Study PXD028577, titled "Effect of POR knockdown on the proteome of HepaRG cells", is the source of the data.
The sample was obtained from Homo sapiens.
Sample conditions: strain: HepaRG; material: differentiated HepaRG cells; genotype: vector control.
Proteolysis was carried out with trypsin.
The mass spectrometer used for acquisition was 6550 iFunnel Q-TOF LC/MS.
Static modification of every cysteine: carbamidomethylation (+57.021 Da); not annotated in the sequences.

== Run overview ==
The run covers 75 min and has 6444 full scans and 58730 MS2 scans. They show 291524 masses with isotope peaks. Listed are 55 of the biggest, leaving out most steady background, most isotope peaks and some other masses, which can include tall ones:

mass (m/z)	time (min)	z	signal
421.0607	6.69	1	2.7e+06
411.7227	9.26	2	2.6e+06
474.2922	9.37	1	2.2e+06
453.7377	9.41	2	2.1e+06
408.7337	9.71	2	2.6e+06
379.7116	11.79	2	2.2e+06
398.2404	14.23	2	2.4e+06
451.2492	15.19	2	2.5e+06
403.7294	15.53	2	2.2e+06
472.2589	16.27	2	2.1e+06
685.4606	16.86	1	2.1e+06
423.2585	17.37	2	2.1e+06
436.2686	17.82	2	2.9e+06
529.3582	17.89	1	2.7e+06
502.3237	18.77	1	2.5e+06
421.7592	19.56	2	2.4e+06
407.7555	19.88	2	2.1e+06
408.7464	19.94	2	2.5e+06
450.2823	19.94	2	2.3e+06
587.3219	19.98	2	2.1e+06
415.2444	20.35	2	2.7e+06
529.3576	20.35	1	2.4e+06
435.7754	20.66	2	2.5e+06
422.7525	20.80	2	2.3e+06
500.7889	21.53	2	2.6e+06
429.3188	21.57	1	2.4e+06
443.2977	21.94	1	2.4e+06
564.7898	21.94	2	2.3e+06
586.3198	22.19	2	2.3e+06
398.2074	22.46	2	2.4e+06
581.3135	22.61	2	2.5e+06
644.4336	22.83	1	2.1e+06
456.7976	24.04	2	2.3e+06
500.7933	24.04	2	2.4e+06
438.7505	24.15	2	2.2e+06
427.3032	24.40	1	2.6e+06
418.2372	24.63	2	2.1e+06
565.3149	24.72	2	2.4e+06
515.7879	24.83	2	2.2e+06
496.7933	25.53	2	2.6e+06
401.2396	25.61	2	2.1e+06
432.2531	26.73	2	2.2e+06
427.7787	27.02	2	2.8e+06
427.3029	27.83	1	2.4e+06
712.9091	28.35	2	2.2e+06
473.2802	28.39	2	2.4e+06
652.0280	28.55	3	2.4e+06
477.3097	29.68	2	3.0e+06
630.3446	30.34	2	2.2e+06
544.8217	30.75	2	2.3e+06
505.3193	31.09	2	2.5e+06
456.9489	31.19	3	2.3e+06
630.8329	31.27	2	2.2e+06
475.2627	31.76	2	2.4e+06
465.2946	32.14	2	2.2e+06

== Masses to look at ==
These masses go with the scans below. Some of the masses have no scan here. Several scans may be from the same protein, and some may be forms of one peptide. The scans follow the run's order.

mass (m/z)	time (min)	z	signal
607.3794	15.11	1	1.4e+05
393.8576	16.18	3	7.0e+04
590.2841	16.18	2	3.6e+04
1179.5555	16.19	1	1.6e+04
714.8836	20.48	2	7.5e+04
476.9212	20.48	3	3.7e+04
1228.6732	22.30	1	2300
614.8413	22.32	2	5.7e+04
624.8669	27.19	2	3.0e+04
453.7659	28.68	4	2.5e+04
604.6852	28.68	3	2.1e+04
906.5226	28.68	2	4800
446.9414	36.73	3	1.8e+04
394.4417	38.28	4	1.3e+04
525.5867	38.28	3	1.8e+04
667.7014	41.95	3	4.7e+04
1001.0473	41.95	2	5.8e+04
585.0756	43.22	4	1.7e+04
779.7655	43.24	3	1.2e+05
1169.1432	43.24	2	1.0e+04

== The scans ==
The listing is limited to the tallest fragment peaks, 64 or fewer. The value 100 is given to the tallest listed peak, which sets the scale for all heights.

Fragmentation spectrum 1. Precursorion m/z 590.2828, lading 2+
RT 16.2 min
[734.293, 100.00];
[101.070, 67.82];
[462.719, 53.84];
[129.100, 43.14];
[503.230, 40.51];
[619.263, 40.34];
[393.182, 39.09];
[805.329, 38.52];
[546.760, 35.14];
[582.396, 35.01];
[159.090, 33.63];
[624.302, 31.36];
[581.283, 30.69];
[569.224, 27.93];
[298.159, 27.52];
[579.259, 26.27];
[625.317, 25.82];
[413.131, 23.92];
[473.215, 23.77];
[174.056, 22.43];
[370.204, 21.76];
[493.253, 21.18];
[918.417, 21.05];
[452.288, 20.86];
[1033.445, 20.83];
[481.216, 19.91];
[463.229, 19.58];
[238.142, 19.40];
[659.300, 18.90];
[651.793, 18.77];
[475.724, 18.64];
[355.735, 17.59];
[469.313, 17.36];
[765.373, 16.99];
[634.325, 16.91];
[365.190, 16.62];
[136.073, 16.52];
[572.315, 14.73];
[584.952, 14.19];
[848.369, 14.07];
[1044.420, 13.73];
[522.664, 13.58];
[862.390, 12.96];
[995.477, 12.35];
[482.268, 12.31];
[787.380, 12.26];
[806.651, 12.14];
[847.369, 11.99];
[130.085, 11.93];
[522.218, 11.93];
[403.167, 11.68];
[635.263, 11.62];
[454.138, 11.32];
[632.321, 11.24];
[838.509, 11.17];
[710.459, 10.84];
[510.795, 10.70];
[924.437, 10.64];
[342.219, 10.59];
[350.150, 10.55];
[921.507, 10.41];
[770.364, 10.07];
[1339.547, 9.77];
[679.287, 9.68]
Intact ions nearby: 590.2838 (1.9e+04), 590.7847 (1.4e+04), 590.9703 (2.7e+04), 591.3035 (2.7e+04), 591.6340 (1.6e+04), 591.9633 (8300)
Matches: {"SPAHYAGYWK": "high, 99%"}
Matched peaks:
y(1)-H2O 129.100
y(1)-NH3 130.085
immonium Y 136.073
immonium W 159.090
a(4) 365.190
b(4) 393.182
y(7)++ 462.719
y(9)++ 546.760
parent-H2O++ 581.283
y(5) 624.302
y(6)-NH3 770.364
y(6) 787.380
b(8) 847.369
y(7) 924.437
y(8) 995.477
b(9) 1033.445
Probable second peptide in the scan: KIQVLQQQADDAEER/3 at m/z 590.97, with b(4) 469.313, b(5) 582.396, y(5) 619.263, y(6) 734.293, y(7) 805.329, b(7) 838.509

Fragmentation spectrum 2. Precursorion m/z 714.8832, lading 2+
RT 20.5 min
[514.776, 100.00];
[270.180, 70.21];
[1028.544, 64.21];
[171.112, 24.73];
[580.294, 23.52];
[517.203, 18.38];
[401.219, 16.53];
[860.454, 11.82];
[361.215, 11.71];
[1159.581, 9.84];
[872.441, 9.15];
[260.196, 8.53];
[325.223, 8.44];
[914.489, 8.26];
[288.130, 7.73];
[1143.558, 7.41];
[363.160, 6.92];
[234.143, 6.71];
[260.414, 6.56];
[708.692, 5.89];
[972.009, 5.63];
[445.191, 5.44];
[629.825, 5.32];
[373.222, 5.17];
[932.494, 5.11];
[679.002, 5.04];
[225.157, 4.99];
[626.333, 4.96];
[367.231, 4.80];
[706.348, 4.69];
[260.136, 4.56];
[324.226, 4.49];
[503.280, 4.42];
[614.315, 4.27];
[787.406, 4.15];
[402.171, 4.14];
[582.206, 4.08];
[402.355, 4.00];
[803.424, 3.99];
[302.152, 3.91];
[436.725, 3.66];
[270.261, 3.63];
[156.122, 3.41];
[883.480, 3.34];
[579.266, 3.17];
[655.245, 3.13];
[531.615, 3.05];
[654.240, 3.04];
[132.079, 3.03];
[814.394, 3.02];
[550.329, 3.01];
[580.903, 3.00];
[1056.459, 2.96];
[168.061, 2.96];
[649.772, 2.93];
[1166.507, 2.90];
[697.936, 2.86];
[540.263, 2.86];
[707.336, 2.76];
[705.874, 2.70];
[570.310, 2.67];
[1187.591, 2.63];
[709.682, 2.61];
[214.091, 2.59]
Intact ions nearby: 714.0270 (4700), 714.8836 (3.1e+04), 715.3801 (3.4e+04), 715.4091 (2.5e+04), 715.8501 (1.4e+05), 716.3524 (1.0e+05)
Matches: {"VAVMPAGSQQVSVR": "fairly high, 90%"}
Matched peaks:
b(2) 171.112
b(3) 270.180
int(AVM) 302.152
y(3) 361.215
a(4) 373.222
b(4) 401.219
y(10)++ 514.776
y(11)++ 580.294
b(7) 626.333
y(12)++ 629.825
parent-H2O++ 705.874
y(7) 803.424
y(8) 860.454
y(10) 1028.544
y(11) 1159.581

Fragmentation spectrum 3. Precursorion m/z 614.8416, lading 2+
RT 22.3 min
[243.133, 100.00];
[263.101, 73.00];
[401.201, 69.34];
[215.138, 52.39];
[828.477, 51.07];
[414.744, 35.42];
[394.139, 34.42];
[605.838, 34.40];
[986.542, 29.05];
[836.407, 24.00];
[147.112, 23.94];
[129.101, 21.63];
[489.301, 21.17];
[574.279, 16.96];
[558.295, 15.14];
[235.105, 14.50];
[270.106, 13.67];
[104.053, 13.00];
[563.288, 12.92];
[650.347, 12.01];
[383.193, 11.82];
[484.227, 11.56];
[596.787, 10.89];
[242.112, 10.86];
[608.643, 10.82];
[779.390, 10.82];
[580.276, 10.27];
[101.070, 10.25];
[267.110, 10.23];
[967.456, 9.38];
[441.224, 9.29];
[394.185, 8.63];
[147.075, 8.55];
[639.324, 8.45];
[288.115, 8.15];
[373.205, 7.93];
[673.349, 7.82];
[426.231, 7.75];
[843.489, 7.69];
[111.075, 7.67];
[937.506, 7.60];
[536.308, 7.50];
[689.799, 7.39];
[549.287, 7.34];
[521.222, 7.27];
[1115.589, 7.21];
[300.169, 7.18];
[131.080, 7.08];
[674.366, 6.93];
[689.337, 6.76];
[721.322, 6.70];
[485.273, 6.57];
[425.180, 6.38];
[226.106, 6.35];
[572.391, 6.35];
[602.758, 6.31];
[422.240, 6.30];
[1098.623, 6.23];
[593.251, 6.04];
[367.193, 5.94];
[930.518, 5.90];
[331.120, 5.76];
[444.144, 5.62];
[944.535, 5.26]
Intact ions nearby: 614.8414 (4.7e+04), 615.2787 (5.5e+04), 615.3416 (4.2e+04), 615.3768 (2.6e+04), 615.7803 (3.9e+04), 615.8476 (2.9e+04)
Matches: {"IEGTPLETIQK": "high, 99%"}
Matched peaks:
immonium Q 101.070
y(1)-H2O 129.101
y(1) 147.112
a(2) 215.138
b(2) 243.133
int(EGT-H2O) 270.106
int(EGT) 288.115
a(4) 373.205
b(4)-H2O 383.193
b(4) 401.201
y(7)++ 414.744
y(4) 489.301
y(10)-H2O++ 549.287
y(10)++ 558.295
parent-H2O++ 605.838
y(7) 828.477
y(9) 986.542
y(10) 1115.589
Probable second peptide in the scan: DFMYVSQDPK/2 at m/z 615.28, with b(2) 263.101, b(3) 394.139, y(5) 574.279, y(6) 673.349, y(7) 836.407, y(8) 967.456

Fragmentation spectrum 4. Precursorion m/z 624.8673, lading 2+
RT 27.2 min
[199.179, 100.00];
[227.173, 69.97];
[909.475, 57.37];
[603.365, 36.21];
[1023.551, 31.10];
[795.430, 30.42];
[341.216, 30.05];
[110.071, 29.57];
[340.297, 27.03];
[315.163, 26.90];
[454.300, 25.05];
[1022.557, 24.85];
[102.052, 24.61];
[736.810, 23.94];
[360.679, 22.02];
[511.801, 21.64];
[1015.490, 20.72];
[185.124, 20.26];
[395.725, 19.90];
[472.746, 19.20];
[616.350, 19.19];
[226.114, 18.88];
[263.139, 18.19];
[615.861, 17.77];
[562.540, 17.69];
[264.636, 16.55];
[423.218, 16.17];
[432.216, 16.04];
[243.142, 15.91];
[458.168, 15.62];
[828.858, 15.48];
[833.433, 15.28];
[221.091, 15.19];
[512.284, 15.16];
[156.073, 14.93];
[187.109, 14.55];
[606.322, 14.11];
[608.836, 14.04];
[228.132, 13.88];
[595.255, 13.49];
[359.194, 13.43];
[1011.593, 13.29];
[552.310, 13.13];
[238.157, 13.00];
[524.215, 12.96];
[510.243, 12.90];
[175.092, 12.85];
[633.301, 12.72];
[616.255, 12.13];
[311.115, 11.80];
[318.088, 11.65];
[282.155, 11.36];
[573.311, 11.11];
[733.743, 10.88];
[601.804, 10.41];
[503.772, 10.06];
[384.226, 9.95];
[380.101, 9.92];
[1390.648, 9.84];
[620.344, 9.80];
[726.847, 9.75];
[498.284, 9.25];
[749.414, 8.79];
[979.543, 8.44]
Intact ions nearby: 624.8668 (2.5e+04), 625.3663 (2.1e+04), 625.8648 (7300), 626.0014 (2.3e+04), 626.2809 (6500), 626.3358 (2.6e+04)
Matches: {"LIINSLYK[Carbamyl]NK": "very low, 20%", "LIINSLYKNK[Carbamyl]": "very low, 15%"}
Matched peaks, taking the likeliest candidate:
a(2) 199.179
b(2) 227.173
y(2)-H2O 243.142
int(INS) 315.163
int(IIN) 341.216
b(4) 454.300
parent-H2O++ 615.861
parent-NH3++ 616.350
y(6) 795.430
y(7) 909.475
y(8) 1022.557

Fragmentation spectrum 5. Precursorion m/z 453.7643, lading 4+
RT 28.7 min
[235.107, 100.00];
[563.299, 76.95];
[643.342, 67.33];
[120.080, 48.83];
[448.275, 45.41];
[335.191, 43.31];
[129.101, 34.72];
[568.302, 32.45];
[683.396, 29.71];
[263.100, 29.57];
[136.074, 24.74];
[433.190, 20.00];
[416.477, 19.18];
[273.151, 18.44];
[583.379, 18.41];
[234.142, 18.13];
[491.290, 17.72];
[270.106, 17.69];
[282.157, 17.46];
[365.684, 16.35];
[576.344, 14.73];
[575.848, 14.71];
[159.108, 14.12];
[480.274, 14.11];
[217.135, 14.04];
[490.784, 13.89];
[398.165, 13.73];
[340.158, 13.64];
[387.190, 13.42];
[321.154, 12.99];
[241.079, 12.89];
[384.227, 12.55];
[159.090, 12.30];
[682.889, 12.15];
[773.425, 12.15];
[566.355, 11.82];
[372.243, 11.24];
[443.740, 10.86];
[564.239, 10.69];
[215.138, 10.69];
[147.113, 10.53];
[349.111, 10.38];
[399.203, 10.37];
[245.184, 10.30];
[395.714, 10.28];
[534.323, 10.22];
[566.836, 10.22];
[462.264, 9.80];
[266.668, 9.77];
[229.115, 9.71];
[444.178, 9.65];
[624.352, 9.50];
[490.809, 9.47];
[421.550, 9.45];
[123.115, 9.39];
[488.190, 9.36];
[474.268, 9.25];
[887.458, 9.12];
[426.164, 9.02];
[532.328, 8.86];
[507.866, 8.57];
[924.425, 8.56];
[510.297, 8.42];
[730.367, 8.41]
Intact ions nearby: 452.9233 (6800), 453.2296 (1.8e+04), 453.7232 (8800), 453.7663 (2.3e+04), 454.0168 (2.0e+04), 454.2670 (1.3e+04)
Matches: {"KIEVIKPGDLGVDLTSK": "high, 99%"}
Matched peaks:
y(1)-H2O 129.101
y(1) 147.113
y(2) 234.142
int(PGD) 270.106
y(5)-H2O++ 273.151
y(5)++ 282.157
y(3) 335.191
b(11)+++ 384.227
y(4) 448.275
b(9)++ 490.784
y(5) 563.299
b(5)-NH3 566.355
b(11)-H2O++ 566.836
b(11)++ 575.848
b(5) 583.379
b(13)++ 682.889

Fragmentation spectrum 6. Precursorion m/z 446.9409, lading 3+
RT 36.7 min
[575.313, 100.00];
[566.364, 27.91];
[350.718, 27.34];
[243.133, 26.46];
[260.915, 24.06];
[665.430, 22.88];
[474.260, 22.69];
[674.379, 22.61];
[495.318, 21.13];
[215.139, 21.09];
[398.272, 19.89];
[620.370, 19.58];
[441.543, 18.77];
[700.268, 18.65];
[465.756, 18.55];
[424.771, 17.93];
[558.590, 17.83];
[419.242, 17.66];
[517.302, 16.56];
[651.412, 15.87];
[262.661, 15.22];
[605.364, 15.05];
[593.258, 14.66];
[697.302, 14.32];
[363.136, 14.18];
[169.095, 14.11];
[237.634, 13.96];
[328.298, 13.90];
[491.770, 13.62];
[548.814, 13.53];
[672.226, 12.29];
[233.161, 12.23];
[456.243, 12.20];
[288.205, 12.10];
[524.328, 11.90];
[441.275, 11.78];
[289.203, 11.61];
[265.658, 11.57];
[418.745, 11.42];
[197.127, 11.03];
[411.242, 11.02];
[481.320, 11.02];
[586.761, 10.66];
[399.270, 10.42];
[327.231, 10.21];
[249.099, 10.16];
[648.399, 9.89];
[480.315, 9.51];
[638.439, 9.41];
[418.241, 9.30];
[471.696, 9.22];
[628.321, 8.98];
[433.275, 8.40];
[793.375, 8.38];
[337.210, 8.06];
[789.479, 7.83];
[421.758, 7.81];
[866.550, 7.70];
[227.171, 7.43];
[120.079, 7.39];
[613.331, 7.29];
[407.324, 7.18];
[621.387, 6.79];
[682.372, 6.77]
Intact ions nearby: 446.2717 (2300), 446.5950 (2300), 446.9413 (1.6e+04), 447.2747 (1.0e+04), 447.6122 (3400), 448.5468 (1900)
Matches: {"[Carbamyl]-LKLPAVVTADLR": "medium, 75%", "LK[Carbamyl]LPAVVTADLR": "very low, 10%"}
Matched peaks, taking the likeliest candidate:
y(4)++ 237.634
y(2) 288.205
b(3) 398.272
b(8)-NH3++ 424.771
b(8)++ 433.275
y(4) 474.260
b(4) 495.318
b(10)-H2O++ 517.302
b(5) 566.364
y(5) 575.313
b(6)-NH3 648.399
b(6) 665.430
y(6) 674.379

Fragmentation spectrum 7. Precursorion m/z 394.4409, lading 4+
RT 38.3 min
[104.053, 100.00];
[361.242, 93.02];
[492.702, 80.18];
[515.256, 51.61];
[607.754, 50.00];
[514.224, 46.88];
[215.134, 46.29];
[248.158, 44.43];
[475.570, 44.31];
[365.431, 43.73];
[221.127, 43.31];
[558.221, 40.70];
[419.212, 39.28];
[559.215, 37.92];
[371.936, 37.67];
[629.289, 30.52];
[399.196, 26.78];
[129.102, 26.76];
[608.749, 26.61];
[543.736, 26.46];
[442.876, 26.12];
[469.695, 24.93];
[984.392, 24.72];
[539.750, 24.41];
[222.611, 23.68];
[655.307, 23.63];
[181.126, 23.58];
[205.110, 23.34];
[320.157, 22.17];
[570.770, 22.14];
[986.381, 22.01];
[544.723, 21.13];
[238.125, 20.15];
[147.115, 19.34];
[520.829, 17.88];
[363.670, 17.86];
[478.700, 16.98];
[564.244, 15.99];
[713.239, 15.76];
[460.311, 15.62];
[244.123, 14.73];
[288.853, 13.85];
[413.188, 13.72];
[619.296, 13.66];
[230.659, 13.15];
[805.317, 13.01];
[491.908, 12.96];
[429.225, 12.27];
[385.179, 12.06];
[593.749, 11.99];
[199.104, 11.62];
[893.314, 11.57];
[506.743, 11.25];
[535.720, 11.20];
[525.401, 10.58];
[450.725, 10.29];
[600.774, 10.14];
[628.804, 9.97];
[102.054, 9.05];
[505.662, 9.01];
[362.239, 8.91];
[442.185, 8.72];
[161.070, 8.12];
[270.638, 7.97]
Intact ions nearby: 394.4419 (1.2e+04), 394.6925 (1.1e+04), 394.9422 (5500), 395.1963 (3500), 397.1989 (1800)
Matches: {"TFAPEEISAMVLTK, carrying a calcium ion in place of two protons (+37.947 Da) at an undetermined site": "fairly high, 90%"}
Matched peaks:
immonium E 102.054
immonium M 104.053
y(1)-H2O 129.102
y(1) 147.115
y(3)++ 181.126
a(2) 221.127
y(4)++ 230.659
y(2) 248.158
b(3) 320.157
y(3) 361.242
b(4)-H2O 399.196
y(4) 460.311
y(9)-NH3++ 506.743
y(9)++ 515.256
y(10)-H2O++ 570.770
y(11)-H2O++ 619.296
y(12)-NH3++ 655.307
b(6) 713.239
b(9) 984.392

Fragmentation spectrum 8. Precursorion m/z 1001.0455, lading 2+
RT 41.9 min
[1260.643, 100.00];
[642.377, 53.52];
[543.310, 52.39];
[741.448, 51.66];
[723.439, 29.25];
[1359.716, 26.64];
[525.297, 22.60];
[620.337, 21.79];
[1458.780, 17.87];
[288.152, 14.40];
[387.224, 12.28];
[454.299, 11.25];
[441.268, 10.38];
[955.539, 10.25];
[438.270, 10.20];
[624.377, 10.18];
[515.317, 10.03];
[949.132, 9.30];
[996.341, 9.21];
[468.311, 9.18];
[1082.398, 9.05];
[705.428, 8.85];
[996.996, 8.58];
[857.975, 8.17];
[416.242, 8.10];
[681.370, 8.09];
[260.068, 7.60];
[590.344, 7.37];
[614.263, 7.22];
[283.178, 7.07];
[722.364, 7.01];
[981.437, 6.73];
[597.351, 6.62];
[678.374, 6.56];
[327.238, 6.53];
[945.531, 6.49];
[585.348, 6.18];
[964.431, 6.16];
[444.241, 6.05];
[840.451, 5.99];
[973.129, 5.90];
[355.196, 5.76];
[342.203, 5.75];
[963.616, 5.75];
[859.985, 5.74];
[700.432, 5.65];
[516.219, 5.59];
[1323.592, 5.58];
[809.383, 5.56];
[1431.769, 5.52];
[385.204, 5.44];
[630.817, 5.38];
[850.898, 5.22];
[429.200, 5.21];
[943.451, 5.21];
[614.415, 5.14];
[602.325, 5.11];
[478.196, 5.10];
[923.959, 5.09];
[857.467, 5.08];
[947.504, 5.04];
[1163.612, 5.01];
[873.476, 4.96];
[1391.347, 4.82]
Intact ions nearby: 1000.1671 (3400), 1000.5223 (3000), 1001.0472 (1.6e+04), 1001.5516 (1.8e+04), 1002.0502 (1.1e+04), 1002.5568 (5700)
Matches: {"SSLVGVVVPDTDVLPSFAAK": "fairly high, 90%"}
Matched peaks:
b(3) 288.152
b(4) 387.224
b(5) 444.241
a(6) 515.317
b(6)-H2O 525.297
b(6) 543.310
y(6)-H2O 602.325
y(6) 620.337
b(7)-H2O 624.377
y(12)++ 630.817
b(7) 642.377
b(8)-H2O 723.439
b(8) 741.448
y(17)++ 857.467
y(17)++ isotope 857.975
y(9) 947.504
y(11) 1163.612
y(12) 1260.643
y(13) 1359.716
y(14) 1458.780

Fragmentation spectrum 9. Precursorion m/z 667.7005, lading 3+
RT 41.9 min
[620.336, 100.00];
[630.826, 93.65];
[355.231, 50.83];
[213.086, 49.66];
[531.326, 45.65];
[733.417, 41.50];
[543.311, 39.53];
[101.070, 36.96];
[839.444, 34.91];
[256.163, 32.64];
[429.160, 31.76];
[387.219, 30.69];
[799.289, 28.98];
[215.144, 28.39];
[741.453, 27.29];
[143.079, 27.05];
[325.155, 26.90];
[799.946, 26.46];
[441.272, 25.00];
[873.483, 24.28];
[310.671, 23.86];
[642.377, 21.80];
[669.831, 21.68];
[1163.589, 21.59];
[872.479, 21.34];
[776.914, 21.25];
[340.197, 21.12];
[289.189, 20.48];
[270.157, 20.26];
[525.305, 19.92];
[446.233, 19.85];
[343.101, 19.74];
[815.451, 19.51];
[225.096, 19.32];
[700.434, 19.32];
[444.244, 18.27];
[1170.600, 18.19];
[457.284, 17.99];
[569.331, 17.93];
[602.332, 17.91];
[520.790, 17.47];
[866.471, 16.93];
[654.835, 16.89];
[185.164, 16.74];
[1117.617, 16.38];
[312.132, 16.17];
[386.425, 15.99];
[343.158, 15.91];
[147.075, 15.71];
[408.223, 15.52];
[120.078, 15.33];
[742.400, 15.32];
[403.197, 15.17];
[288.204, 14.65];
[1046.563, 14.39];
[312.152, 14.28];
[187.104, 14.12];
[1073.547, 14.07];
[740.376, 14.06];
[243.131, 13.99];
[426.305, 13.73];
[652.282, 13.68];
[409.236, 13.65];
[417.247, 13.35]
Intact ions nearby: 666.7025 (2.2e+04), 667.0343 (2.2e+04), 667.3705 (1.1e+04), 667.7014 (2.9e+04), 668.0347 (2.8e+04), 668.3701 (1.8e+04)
Same neutral mass as scan 8, at another charge and at about the same time. Recurring here: that scan's b(4), b(5), b(6), b(7), b(8), y(6), y(11) and y(12)++.
Matches: {"SSLVGVVVPDTDVLPSFAAK": "fairly high, 90%"}
Matched peaks:
immonium F 120.078
a(2) 147.075
int(VGV) 256.163
y(3) 289.189
y(6)++ 310.671
int(VPD) 312.152
int(VGVV) 355.231
b(4) 387.219
int(PSFA) 403.197
int(PDTD) 429.160
b(5) 444.244
b(6)-H2O 525.305
b(6) 543.311
y(6)-H2O 602.332
y(6) 620.336
y(12)++ 630.826
b(7) 642.377
y(7) 733.417
b(8) 741.453
y(8)-NH3 815.451
y(11) 1163.589

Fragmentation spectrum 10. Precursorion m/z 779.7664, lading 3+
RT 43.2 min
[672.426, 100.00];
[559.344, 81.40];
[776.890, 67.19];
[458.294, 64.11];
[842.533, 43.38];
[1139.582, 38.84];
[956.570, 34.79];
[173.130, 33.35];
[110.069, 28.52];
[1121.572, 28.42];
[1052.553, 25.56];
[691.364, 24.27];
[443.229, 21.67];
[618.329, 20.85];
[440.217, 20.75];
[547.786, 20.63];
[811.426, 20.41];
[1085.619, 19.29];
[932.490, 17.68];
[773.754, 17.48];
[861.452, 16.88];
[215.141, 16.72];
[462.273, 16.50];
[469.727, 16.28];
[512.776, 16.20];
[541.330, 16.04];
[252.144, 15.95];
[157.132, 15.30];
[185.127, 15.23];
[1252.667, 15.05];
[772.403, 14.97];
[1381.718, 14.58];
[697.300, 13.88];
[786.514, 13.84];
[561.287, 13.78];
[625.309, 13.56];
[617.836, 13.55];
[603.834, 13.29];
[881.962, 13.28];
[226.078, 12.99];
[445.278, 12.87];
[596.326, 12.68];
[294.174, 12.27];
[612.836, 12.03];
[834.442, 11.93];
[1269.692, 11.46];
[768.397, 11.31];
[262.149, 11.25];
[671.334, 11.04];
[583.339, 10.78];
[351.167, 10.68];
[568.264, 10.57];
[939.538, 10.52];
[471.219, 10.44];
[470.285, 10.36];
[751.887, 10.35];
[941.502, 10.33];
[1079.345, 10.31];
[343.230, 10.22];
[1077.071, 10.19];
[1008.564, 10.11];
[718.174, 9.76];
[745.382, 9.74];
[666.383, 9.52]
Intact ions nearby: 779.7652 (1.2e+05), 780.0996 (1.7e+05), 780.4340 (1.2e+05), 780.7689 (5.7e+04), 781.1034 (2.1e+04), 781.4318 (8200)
Matches: {"AIFLHPEPFSIENGLLTPTLK": "high, 99%"}
Matched peaks:
immonium H 110.069
a(2) 157.132
b(2) 185.127
y(3)-H2O 343.230
b(4) 445.278
y(4) 458.294
y(9)-NH3++ 470.285
int(PEPF) 471.219
y(5)-H2O 541.330
y(5) 559.344
b(10)-H2O++ 561.287
b(11)-H2O++ 617.836
int(PEPFSI) 671.334
y(6) 672.426
b(12)++ 691.364
parent-H2O+++ 773.754
b(14)++ 776.890
y(8) 842.533
y(9)-NH3 939.538
y(9) 956.570
b(9) 1052.553
y(19)++ 1077.071
y(10) 1085.619
b(10)-H2O 1121.572
b(10) 1139.582
b(11) 1252.667
b(12) 1381.718

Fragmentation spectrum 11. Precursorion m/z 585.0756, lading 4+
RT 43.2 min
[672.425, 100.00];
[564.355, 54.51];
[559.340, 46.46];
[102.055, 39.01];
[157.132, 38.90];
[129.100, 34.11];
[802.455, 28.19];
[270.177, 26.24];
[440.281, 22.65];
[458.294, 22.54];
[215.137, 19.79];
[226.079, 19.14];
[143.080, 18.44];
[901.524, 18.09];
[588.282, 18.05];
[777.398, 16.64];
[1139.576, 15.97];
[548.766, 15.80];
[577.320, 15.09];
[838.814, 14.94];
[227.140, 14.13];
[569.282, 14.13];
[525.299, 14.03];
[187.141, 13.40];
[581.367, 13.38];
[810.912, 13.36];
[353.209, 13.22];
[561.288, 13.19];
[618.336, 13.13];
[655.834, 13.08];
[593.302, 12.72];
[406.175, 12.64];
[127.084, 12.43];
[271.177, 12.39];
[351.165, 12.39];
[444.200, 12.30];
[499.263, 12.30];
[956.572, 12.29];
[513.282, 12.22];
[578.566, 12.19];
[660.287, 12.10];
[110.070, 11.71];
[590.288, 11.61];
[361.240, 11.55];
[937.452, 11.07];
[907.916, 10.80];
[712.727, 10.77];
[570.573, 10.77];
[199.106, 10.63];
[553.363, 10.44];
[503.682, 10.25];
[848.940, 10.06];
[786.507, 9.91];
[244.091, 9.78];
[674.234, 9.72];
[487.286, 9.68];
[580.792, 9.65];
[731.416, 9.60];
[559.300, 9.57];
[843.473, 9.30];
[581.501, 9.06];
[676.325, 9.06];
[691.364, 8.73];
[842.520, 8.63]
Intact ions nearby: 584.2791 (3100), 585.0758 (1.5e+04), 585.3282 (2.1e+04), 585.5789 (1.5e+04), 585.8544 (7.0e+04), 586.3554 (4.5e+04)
Same neutral mass as scan 10, at another charge and at about the same time. Shared peaks include that scan's b(10), b(12)++, y(4), y(5), y(6), y(8) and y(9).
Matches: {"AIFLHPEPFSIENGLLTPTLK": "fairly high, 90%"}
Matched peaks:
immonium E 102.055
immonium H 110.070
y(1)-H2O 129.100
a(2) 157.132
y(3) 361.240
y(4)-H2O 440.281
y(4) 458.294
y(5) 559.340
b(10)-H2O++ 561.288
y(6) 672.425
b(12)++ 691.364
y(8) 842.520
y(9) 956.572
b(10) 1139.576

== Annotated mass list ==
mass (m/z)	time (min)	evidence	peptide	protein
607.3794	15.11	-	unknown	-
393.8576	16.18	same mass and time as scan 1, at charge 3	SPAHYAGYWK	ECI1
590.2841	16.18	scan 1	SPAHYAGYWK	ECI1
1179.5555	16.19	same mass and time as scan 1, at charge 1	SPAHYAGYWK	ECI1
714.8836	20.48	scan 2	VAVMPAGSQQVSVR	STBD1
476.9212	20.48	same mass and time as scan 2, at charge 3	VAVMPAGSQQVSVR	STBD1
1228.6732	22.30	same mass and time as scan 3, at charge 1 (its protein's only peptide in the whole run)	IEGTPLETIQK	NDUFB3 (rests on one peptide)
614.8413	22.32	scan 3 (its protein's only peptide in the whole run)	IEGTPLETIQK	NDUFB3 (rests on one peptide)
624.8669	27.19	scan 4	LIINSLYK[Carbamyl]NK (only a guess)	HSP90B1, if the peptide is right
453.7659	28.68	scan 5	KIEVIKPGDLGVDLTSK	ETFB
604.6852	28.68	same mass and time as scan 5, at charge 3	KIEVIKPGDLGVDLTSK	ETFB
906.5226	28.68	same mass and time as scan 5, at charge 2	KIEVIKPGDLGVDLTSK	ETFB
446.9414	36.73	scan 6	[Carbamyl]-LKLPAVVTADLR (site uncertain)	ETFB
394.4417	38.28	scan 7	TFAPEEISAMVLTK + a calcium ion in place of two protons (+37.947 Da) (site open)	HSPA5
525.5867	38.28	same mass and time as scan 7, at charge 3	TFAPEEISAMVLTK and a calcium ion in place of two protons (+37.947 Da), position not fixed by the fragments	HSPA5
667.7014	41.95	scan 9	SSLVGVVVPDTDVLPSFAAK	ACSL5
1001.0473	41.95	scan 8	SSLVGVVVPDTDVLPSFAAK	ACSL5
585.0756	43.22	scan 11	AIFLHPEPFSIENGLLTPTLK	ACSL5
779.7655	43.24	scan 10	AIFLHPEPFSIENGLLTPTLK	ACSL5
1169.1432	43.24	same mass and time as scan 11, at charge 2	AIFLHPEPFSIENGLLTPTLK	ACSL5

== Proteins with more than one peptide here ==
- Scans 5 and 6: 2 peptides of Electron transfer flavoprotein subunit beta (ETFB, P38117). These scans cover residues 175-186 and 205-221 of its 255 residues.
- Scans 8, 9, 10 and 11: 2 peptides of Long-chain-fatty-acid--CoA ligase 5 (ACSL5, Q9ULC5). These scans cover residues 580-599 and 640-660 of its 683 residues.